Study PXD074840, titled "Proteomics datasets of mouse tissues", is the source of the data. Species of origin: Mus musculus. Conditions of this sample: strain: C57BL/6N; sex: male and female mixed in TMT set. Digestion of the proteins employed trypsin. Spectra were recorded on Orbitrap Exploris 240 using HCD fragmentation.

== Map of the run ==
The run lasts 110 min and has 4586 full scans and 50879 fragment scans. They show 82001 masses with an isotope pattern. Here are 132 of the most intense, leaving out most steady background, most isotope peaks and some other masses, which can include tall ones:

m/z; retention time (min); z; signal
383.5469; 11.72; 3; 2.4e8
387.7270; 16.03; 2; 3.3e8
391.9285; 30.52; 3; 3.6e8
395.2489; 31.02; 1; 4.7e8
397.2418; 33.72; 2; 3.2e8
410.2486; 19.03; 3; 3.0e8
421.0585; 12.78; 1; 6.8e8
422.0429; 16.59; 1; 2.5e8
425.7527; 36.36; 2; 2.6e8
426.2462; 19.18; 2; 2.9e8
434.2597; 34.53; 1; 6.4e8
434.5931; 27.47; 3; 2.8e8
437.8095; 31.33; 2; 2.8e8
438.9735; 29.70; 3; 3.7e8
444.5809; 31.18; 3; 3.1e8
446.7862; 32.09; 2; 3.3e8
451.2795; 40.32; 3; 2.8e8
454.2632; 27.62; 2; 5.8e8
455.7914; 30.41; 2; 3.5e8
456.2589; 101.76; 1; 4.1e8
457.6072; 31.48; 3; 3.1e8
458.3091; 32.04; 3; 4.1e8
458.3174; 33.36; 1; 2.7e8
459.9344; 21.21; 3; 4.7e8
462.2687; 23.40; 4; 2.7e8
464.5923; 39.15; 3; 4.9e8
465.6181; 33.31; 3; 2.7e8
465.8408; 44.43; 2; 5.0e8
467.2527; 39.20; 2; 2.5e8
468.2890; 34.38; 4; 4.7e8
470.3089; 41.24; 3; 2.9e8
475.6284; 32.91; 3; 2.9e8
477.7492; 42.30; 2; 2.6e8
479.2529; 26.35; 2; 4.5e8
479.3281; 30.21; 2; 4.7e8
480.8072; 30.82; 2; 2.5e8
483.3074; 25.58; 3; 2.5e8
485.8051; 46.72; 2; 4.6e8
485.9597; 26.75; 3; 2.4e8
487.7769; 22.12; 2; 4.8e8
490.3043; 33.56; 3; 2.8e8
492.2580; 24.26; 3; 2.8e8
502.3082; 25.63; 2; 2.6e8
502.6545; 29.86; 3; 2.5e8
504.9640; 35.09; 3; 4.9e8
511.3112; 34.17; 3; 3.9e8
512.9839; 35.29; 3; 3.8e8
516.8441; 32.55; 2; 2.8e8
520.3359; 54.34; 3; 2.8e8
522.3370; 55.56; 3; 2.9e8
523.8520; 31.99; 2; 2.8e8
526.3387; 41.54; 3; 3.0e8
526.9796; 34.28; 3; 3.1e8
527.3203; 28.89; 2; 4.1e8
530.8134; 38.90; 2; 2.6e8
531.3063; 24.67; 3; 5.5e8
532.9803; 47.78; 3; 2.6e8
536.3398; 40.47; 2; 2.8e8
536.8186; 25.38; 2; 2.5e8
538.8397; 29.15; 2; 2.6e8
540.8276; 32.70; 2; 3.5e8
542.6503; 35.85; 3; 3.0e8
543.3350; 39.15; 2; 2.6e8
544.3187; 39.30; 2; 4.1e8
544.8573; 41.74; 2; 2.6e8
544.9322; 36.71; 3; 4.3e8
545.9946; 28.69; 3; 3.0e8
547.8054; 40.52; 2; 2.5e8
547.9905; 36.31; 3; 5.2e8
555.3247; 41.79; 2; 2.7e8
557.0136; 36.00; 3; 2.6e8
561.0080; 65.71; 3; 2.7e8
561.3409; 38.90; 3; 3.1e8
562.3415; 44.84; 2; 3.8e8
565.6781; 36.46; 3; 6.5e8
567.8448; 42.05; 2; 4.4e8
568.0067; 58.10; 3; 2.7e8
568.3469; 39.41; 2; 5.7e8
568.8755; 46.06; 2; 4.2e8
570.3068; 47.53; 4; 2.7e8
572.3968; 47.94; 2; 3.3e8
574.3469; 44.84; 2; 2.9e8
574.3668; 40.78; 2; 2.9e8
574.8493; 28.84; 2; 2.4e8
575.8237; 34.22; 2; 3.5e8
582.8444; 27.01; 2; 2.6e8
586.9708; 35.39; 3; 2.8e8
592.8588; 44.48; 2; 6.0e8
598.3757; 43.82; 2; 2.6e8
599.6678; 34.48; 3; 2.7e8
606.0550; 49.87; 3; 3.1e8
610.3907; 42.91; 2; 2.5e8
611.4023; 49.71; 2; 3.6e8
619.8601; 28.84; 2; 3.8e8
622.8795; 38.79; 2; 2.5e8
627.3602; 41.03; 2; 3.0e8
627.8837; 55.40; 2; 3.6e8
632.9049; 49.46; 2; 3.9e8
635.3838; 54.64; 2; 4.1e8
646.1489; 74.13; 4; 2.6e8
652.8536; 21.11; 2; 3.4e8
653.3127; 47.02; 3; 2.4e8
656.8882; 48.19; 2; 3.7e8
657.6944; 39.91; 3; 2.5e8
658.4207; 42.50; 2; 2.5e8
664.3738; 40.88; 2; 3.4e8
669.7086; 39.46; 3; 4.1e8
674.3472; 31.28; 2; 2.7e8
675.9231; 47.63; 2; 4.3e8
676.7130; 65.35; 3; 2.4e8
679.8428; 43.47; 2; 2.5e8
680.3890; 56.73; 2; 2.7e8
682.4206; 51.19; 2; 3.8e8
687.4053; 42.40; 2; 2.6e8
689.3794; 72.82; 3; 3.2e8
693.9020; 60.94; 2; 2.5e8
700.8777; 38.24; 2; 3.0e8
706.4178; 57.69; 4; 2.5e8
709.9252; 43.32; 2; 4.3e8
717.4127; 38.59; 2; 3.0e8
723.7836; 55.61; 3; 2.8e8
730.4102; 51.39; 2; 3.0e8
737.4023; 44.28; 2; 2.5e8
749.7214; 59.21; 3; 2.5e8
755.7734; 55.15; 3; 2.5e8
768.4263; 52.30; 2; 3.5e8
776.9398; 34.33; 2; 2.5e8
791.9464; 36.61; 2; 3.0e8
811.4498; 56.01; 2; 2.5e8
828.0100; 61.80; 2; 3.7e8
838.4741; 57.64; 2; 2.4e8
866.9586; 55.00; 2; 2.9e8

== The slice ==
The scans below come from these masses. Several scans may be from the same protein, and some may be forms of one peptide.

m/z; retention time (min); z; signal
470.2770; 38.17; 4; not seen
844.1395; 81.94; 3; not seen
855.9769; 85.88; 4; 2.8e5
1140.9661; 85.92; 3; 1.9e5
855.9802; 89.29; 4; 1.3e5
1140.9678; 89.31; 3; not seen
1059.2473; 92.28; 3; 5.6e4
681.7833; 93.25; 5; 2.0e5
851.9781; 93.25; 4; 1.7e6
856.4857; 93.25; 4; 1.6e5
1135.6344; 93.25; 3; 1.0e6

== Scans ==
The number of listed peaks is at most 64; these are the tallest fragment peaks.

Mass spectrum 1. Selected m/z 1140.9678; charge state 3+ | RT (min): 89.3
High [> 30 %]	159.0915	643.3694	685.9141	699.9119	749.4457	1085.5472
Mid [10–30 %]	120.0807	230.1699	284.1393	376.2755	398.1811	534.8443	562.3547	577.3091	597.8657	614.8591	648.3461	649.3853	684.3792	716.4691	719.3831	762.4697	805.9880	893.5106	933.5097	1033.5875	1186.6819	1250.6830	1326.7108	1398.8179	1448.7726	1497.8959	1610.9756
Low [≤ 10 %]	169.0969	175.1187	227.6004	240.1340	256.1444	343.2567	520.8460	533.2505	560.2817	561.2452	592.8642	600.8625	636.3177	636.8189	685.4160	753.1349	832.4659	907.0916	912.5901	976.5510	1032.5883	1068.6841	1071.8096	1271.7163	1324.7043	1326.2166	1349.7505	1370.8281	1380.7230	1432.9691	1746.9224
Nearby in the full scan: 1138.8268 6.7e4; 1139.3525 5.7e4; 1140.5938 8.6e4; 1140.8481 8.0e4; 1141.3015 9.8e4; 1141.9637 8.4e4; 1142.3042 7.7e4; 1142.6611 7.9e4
Plausible peptides:
#1 (tmt)-K(tmt)EPVGVC(cam)GIVIPWNYPLM(ox)MLSWK(tmt) (95%)
Marked peaks: b8 2+ (643.3694); b9 2+ (699.9119); b10 2+ (749.4457); imm W (159.0915); int(PWN) (398.1811); y8-CH4SO (1186.6819); y3 (649.3853); b7 2+ (614.8591); b10 (1497.8959); int(PW) (284.1393); b11 (1610.9756); y1 (376.2755); b2 (716.4691); y8 (1250.6830); b6 2+ (534.8443); y5 (893.5106); intact tag (230.1699); b11 2+ (805.9880); y4 (762.4697); y2 (562.3547); b9 (1398.8179); b6 (1068.6841); int(PW-CO) (256.1444); y12-CH4SO (1746.9224); y9-CH4SO (1349.7505); int(PWNY) (561.2452); y6-CH4SO (976.5510); a9 (1370.8281); b4 (912.5901)

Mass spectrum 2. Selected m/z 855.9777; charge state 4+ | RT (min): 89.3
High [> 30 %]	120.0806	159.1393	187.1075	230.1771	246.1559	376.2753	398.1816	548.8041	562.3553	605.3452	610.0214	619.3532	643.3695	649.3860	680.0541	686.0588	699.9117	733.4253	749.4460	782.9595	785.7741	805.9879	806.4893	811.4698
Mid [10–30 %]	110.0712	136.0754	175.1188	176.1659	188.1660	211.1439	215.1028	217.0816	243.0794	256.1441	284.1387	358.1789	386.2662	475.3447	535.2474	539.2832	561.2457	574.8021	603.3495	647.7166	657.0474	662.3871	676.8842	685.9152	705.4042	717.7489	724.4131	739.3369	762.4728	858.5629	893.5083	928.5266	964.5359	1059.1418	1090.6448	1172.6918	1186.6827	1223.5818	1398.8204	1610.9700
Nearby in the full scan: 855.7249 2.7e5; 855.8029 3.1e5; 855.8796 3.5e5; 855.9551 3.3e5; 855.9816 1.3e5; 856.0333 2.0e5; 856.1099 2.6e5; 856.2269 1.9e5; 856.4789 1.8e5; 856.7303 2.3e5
The same neutral mass as scan 1, in a different charge state and at about the same time. The peaks in common include scan 1's b10 2+, b11, b11 2+, y1, y2, y3, y4 and y5.
Plausible peptides:
#1 (tmt)-K(tmt)EPVGVC(cam)GIVIPWNYPLM(ox)MLSWK(tmt) (85%)
Marked peaks: b10 2+ (749.4460); b9 2+ (699.9117); y3 (649.3860); b8 2+ (643.3695); b11 2+ isotope (806.4893); b11 2+ (805.9879); y1 (376.2753); int(PWN) (398.1816); y2 (562.3553); int(PLM(ox)) (358.1789); y5 (893.5083); b11 (1610.9700); y4 (762.4728); imm Y (136.0754); y8-CH4SO (1186.6827); int(PWNY) (561.2457); b9 (1398.8204)

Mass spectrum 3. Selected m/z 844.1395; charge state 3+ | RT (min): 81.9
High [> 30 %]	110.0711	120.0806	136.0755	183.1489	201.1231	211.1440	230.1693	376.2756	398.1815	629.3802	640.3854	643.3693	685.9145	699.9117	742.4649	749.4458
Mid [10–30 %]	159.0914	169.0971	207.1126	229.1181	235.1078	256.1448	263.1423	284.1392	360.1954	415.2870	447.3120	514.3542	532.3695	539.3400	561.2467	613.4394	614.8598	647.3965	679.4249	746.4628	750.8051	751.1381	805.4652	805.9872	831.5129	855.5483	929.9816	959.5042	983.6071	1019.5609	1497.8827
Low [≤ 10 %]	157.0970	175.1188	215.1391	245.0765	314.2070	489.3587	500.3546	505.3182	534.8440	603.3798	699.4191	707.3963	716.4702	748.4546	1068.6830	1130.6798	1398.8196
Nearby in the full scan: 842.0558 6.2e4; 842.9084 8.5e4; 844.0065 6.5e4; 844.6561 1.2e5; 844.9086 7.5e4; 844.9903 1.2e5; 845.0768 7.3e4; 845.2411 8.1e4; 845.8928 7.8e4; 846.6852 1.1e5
Against scan 1, this peptide measures about 890.48 Da lighter. Recurring here: scan 1's b6 2+, b7 2+, b8 2+, b9, b9 2+, b10, b10 2+ and b11 2+. Shifted by that mass: scan 1's y8 to 360.1954 (y3 here).
Plausible peptides:
#1 (tmt)-K(tmt)EPVGVC(cam)GIVIPWNYPLM (99%)
Marked peaks: b10 2+ (749.4458); b8 2+ (643.3693); b9 2+ (699.9117); intact tag (230.1693); imm Y (136.0755); int(PWN) (398.1815); y3 (360.1954); imm W (159.0914); b11 2+ (805.9872); b10 (1497.8827); b7 2+ (614.8598); int(PWNY) (561.2467); y2 (263.1423); b6 2+ (534.8440); b9 (1398.8196); b6 (1068.6830); b2 (716.4702)

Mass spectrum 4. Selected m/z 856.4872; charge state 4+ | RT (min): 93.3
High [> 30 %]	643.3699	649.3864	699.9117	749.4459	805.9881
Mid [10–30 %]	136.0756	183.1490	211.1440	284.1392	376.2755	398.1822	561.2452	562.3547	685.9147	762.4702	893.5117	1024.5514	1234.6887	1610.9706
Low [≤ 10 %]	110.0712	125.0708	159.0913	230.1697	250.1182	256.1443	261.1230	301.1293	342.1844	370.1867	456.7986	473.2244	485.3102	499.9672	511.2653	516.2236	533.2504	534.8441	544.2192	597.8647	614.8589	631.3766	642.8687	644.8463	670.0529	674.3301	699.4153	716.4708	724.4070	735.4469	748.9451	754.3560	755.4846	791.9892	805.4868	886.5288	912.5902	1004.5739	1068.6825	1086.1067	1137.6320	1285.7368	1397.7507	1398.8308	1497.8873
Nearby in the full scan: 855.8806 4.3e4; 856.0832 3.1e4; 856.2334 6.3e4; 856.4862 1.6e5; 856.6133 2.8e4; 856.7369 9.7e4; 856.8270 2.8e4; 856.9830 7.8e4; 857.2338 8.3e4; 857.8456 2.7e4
Plausible peptides:
#1 (tmt)-K(tmt)EPVGVC(cam)GIVIP(ox)WNYPLMMLSWK(tmt) as its M+2 isotope (65%)
#2 (tmt)-K(tmt)EPVGVC(cam)GIVIPW(ox)NYPLMMLSWK(tmt) as its M+2 isotope (10%)
#3 (tmt)-K(tmt)EPVGVC(cam)GIVIPWNYP(ox)LMMLSWK(tmt) as its M+2 isotope (10%)
Marked peaks for the leading candidate: b10 2+ (749.4459); b9 2+ (699.9117); b11 2+ (805.9881); b8 2+ (643.3699); y3 (649.3864); y2 (562.3547); y1 (376.2755); y4 (762.4702); y8 (1234.6887); int(WNYP) (561.2452); int(PL) (211.1440); y5 (893.5117); b11 (1610.9706); imm Y (136.0756); int(PL-CO) (183.1490); y6 (1024.5514); b7 2+ (614.8589); int(PLM) (342.1844); intact tag (230.1697); b10 (1497.8873); b2 (716.4708); b6 2+ (534.8441); b6 (1068.6825); int(PLMM) (473.2244); imm W (159.0913); y7 (1137.6320); b4 2+ (456.7986); b4 (912.5902); b8 (1285.7368); b5 2+ (485.3102); int(YP) (261.1230); y3-H2O (631.3766); int(WN) (301.1293); y9 (1397.7507)

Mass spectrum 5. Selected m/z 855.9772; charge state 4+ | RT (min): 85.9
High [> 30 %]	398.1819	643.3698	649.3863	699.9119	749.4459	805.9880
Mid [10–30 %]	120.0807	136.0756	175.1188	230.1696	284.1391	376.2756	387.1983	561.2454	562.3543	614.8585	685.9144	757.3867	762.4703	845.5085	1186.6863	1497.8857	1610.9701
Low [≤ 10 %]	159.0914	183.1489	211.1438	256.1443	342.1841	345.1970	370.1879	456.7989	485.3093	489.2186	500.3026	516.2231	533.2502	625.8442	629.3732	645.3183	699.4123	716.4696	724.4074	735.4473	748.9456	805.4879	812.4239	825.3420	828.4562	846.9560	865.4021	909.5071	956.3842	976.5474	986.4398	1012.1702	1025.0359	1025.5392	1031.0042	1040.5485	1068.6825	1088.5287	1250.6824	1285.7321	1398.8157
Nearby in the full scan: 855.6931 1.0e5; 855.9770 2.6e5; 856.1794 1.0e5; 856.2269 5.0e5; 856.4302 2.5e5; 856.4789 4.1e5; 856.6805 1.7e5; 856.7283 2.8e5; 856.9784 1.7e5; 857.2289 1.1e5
Same neutral mass as scan 1, in a different charge state, but 3 min earlier. A modification may sit on another residue here, which would move the fragments between the two sites. The peaks in common include that scan's b10 2+, b11, b11 2+, y1, y2, y3, y4 and y8.
Plausible peptides:
#1 (tmt)-K(tmt)EPVGVC(cam)GIVIPWNYPLMM(ox)LSWK(tmt) (90%)
#2 (tmt)-K(tmt)EPVGVC(cam)GIVIPWNYPLM(ox)MLSWK(tmt) (5%)
Marked peaks for the leading candidate: b10 2+ (749.4459); b9 2+ (699.9119); b8 2+ (643.3698); b11 2+ (805.9880); y3 (649.3863); int(PWN) (398.1819); y1 (376.2756); y2 (562.3543); y4 (762.4703); y8-CH4SO (1186.6863); imm Y (136.0756); b12-H2O 2+ (845.5085); b10 (1497.8857); b11 (1610.9701); int(PW) (284.1391); b7 2+ (614.8585); intact tag (230.1696); int(PWNY) (561.2454); y8 (1250.6824); y6-CH4SO (976.5474); int(IP) (211.1438); int(PW-CO) (256.1443); int(IP-CO) (183.1489); y5 (909.5071); b2 (716.4696); int(PLMM(ox)) (489.2186); int(PLM) (342.1841); b5 2+ (485.3093); y8 2+ (625.8442); b9 (1398.8157); b4 2+ (456.7989); b8 (1285.7321); b6 (1068.6825); imm W (159.0914); y6 (1040.5485)

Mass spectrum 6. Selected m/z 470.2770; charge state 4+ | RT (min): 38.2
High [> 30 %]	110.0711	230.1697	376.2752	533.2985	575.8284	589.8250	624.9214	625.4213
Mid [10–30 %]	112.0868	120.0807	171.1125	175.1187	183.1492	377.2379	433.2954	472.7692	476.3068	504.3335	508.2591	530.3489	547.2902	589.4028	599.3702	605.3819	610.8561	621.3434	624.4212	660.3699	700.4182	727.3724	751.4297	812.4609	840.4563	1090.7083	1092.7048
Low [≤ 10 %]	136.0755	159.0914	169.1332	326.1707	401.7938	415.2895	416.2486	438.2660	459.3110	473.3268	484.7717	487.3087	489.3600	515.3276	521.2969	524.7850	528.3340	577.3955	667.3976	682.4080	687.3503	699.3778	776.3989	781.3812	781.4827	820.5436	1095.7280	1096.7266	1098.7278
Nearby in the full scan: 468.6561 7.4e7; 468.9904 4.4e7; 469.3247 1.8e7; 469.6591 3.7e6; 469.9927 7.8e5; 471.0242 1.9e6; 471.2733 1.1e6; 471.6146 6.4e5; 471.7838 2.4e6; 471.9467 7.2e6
Plausible peptides:
#1 (tmt)-IQGATIPINQARPNR (90%)
Marked peaks: intact tag (230.1697); y9 2+ (533.2985); y1 (175.1187); b5 (700.4182); imm R-NH3 (112.0868); b4 (599.3702); b3 (528.3340); y8 2+ (484.7717); b5-H2O (682.4080); y9-NH3 2+ (524.7850)

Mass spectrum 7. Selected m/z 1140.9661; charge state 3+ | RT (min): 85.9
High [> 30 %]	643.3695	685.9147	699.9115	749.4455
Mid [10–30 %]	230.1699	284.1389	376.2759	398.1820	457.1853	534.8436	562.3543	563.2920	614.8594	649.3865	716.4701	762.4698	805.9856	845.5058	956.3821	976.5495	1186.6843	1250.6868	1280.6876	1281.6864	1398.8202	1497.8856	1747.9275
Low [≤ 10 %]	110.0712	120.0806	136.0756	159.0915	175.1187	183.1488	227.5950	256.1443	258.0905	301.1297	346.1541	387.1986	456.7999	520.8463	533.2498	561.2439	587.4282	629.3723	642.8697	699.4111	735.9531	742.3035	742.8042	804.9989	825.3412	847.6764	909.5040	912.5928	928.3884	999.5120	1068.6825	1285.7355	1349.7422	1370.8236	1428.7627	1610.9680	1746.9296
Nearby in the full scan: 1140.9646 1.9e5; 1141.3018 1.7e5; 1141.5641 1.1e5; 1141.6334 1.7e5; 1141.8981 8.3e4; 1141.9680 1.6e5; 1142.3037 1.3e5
Same neutral mass as scan 5, at another charge and at about the same time. Recurring here: scan 5's b11, b11 2+, y1, y2, y3, y4, y5 and y8.
Plausible peptides:
#1 (tmt)-K(tmt)EPVGVC(cam)GIVIPWNYPLMM(ox)LSWK(tmt) (95%)
Marked peaks: b8 2+ (643.3695); b9 2+ (699.9115); b10 2+ (749.4455); b7 2+ (614.8594); y8-CH4SO (1186.6843); int(PWN) (398.1820); y3 (649.3865); b10 (1497.8856); int(PW) (284.1389); b11 2+ (805.9856); b2 (716.4701); b6 2+ (534.8436); intact tag (230.1699); y4 (762.4698); y8 (1250.6868); b12-H2O 2+ (845.5058); y1 (376.2759); y6-CH4SO (976.5495); y12-CH4SO isotope (1747.9275); y2 (562.3543); b9 (1398.8202); b8 (1285.7355); int(PWNY) (561.2439); b4 2+ (456.7999); b6 (1068.6825); b4 (912.5928); b11 (1610.9680); y12-CH4SO (1746.9296); a9 (1370.8236); imm Y (136.0756); int(PW-CO) (256.1443); imm W (159.0915); y9-CH4SO (1349.7422); b1 (587.4282); y5 (909.5040); int(WN) (301.1297)

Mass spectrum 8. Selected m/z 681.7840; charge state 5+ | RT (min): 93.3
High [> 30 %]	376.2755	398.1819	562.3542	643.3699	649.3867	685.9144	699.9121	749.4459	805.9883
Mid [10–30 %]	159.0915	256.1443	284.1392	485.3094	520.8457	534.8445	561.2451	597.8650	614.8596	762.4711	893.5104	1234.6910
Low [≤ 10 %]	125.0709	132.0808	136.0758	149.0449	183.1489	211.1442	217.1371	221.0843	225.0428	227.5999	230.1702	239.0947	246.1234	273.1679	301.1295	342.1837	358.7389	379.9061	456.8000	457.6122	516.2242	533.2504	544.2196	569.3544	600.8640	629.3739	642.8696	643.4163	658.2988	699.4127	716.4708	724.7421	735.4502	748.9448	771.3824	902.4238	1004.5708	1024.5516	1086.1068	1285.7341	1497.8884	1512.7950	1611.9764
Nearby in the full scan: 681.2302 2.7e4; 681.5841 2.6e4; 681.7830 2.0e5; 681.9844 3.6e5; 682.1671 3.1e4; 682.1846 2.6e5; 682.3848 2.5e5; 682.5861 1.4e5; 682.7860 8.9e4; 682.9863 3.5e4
Against scan 7, this peptide measures about 15.99 Da lighter. Recurring here: scan 7's b9 2+, b10, b10 2+, b11 2+, y1, y2, y3 and y4. Moved by the same mass: that scan's y5 to 893.5104, y8 to 1234.6910.
Plausible peptides:
#1 (tmt)-K(tmt)EPVGVC(cam)GIVIPWNYPLMMLSWK(tmt) (99%)
Marked peaks: b8 2+ (643.3699); b9 2+ (699.9121); b10 2+ (749.4459); y3 (649.3867); y1 (376.2755); y2 (562.3542); b11 2+ (805.9883); int(PWN) (398.1819); b7 2+ (614.8596); int(PW) (284.1392); y4 (762.4711); b5 2+ (485.3094); b6 2+ (534.8445); int(PWNY) (561.2451); imm W (159.0915); y8 (1234.6910); int(PW-CO) (256.1443); y5 (893.5104); imm Y (136.0758); intact tag (230.1702); int(IP) (211.1442); int(PWNYPL) (771.3824); y2-NH3 2+ (273.1679); b4 2+ (456.8000); int(IP-CO) (183.1489); b8 (1285.7341); y6 (1024.5516); b2 (716.4708); int(WN) (301.1295); int(PWNYP) (658.2988); b2 2+ (358.7389); b15 2+ (1086.1068); b14 2+ (1004.5708); b10 (1497.8884); int(PLM) (342.1837)

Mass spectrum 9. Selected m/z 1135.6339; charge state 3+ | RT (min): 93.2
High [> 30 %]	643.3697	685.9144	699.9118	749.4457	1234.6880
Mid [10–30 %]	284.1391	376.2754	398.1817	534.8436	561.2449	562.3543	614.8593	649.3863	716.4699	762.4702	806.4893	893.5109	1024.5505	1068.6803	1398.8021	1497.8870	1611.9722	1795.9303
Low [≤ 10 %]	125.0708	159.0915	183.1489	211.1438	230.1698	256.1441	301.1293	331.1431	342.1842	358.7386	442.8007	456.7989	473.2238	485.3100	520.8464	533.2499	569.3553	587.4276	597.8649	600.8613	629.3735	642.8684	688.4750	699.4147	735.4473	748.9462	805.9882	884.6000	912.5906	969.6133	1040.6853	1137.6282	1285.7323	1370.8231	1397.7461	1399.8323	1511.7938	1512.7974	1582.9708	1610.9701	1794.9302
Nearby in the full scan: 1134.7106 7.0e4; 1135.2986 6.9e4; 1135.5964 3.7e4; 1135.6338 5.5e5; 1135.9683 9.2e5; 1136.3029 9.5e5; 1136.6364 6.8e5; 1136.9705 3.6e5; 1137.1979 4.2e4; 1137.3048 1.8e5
The same neutral mass as scan 8, in a different charge state and at about the same time. Shared peaks include scan 8's b11 2+, y1, y2, y3, y4, y5, y6 and y8.
Plausible peptides:
#1 (tmt)-K(tmt)EPVGVC(cam)GIVIPWNYPLMMLSWK(tmt) (99%)
Marked peaks: b8 2+ (643.3697); b9 2+ (699.9118); b10 2+ (749.4457); y8 (1234.6880); y3 (649.3863); int(PWN) (398.1817); b7 2+ (614.8593); y2 (562.3543); b2 (716.4699); b10 (1497.8870); y4 (762.4702); int(PW) (284.1391); y5 (893.5109); y1 (376.2754); y12 isotope (1795.9303); b11 isotope (1611.9722); b6 2+ (534.8436); b11 2+ isotope (806.4893); y6 (1024.5505); int(PWNY) (561.2449); b6 (1068.6803); b11 (1610.9701); intact tag (230.1698); b8 (1285.7323); int(PW-CO) (256.1441); b11 2+ (805.9882); b1 (587.4276); b4 (912.5906); b5 2+ (485.3100); y12 (1794.9302); int(IP) (211.1438); y9 (1397.7461); b5 (969.6133); y10 isotope (1512.7974); b4 2+ (456.7989); int(PLM) (342.1842); b2 2+ (358.7386); y10 (1511.7938); int(IP-CO) (183.1489); a6 (1040.6853); y7 (1137.6282); a2 (688.4750); imm W (159.0915); int(C(cam)GI) (331.1431); a4 (884.6000); int(PLMM) (473.2238); int(WN) (301.1293); a11 (1582.9708)

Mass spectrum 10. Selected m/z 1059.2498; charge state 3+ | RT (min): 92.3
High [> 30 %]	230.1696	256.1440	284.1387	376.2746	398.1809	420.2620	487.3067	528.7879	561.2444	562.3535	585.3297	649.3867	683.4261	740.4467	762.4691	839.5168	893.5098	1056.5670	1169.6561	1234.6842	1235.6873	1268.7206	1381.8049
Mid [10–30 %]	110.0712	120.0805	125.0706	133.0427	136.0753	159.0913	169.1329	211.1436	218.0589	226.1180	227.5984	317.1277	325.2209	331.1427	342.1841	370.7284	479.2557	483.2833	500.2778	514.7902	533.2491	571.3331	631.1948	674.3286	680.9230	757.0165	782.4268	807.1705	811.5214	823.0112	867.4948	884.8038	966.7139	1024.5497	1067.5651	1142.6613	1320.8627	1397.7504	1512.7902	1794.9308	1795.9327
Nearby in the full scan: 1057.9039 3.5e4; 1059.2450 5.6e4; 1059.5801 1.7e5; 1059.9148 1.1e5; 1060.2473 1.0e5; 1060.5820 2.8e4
Compared with scan 9, the neutral mass is about 229.15 Da lighter. Recurring here: that scan's y2, y3, y4, y5, y6, y8, y9 and y12. Shifted by that mass, divided by the ion's charge: that scan's b2 to 487.3067, b4 to 683.4261, b5 to 740.4467, b5 2+ to 370.7284, b6 to 839.5168.
Plausible peptides:
#1 K(tmt)EPVGVC(cam)GIVIPWNYPLMMLSWK(tmt) (98%)
Marked peaks: b8 2+ (528.7879); b2 (487.3067); y3 (649.3867); y8 isotope (1235.6873); y8 (1234.6842); b6 (839.5168); b4 (683.4261); b9 2+ (585.3297); int(PWN) (398.1809); b9 (1169.6561); y1 (376.2746); b8 (1056.5670); y2 (562.3535); intact tag (230.1696); y4 (762.4691); b11 (1381.8049); y5 (893.5098); b5 (740.4467); b6 2+ (420.2620); int(PW) (284.1387); b10 (1268.7206); int(PW-CO) (256.1440); int(PWNY) (561.2444); y12 isotope (1795.9327); y6 (1024.5497); int(C(cam)GI) (331.1427); int(C(cam)G) (218.0589); y12 (1794.9308); int(IP) (211.1436); int(PLM) (342.1841); a6 (811.5214); y9 (1397.7504); b7 2+ (500.2778); imm Y (136.0753); b5 2+ (370.7284); int(GVC(cam)) (317.1277); imm C(cam) (133.0427); imm W (159.0913)

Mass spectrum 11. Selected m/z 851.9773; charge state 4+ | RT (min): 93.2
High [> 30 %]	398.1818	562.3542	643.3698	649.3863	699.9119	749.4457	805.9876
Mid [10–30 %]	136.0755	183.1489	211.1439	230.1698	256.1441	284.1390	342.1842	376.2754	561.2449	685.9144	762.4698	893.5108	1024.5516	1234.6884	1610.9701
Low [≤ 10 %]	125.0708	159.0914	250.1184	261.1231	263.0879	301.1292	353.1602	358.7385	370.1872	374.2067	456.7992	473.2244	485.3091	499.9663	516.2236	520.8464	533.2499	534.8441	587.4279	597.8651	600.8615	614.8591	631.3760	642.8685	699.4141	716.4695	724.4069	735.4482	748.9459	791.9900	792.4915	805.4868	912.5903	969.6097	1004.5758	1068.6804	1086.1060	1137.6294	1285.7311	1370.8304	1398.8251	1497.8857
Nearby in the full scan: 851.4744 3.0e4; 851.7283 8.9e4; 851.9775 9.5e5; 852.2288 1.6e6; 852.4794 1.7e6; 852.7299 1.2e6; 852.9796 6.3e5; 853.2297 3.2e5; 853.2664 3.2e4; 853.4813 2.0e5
The same neutral mass as scan 9, in a different charge state and at about the same time. Shared peaks include scan 9's y1, y2, y3, y4, y5, y6, y7 and y8.
Plausible peptides:
#1 (tmt)-K(tmt)EPVGVC(cam)GIVIPWNYPLMMLSWK(tmt) (99%)
Marked peaks: b10 2+ (749.4457); b9 2+ (699.9119); b11 2+ (805.9876); b8 2+ (643.3698); y3 (649.3863); int(PWN) (398.1818); y2 (562.3542); y1 (376.2754); y4 (762.4698); int(IP) (211.1439); y8 (1234.6884); int(PW) (284.1390); y5 (893.5108); imm Y (136.0755); int(PWNY) (561.2449); b11 (1610.9701); int(IP-CO) (183.1489); y6 (1024.5516); int(PLM) (342.1842); intact tag (230.1698); int(PW-CO) (256.1441); b10 (1497.8857); b7 2+ (614.8591); b6 2+ (534.8441); b2 (716.4695); b6 (1068.6804); b9 (1398.8251); int(PLMM) (473.2244); imm W (159.0914); y7 (1137.6294); b5 2+ (485.3091); b8 (1285.7311); int(WN) (301.1292); b15 2+ (1086.1060); b4 (912.5903); b1 (587.4279); b4 2+ (456.7992); b14 2+ (1004.5758); b2 2+ (358.7385); int(MM) (263.0879); int(YP) (261.1231); int(YPL) (374.2067); y3-H2O (631.3760); a9 (1370.8304); b5 (969.6097)

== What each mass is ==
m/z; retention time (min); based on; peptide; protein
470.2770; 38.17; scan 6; (tmt)-IQGATIPINQARPNR; Aldh1l1
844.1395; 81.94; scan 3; (tmt)-K(tmt)EPVGVC(cam)GIVIPWNYPLM; Aldh1l1
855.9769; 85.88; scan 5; (tmt)-K(tmt)EPVGVC(cam)GIVIPWNYPLMM(ox)LSWK(tmt) (site uncertain); Aldh1l1
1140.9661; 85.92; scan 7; (tmt)-K(tmt)EPVGVC(cam)GIVIPWNYPLMM(ox)LSWK(tmt); Aldh1l1
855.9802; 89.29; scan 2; (tmt)-K(tmt)EPVGVC(cam)GIVIPWNYPLM(ox)MLSWK(tmt); Aldh1l1
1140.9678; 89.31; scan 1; (tmt)-K(tmt)EPVGVC(cam)GIVIPWNYPLM(ox)MLSWK(tmt); Aldh1l1
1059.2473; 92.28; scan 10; K(tmt)EPVGVC(cam)GIVIPWNYPLMMLSWK(tmt); Aldh1l1
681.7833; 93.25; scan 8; (tmt)-K(tmt)EPVGVC(cam)GIVIPWNYPLMMLSWK(tmt); Aldh1l1
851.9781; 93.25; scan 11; (tmt)-K(tmt)EPVGVC(cam)GIVIPWNYPLMMLSWK(tmt); Aldh1l1
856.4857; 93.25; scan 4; (tmt)-K(tmt)EPVGVC(cam)GIVIP(ox)WNYPLMMLSWK(tmt) as its M+2 isotope (site uncertain); Aldh1l1
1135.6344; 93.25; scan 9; (tmt)-K(tmt)EPVGVC(cam)GIVIPWNYPLMMLSWK(tmt); Aldh1l1

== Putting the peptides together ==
- Scans 1, 2, 3, 4, 5, 6, 7, 8, 9, 10 and 11: 3 peptides of Cytosolic 10-formyltetrahydrofolate dehydrogenase (Aldh1l1, Q8R0Y6). These scans cover residues 540-554 and 561-583 of its 902 residues.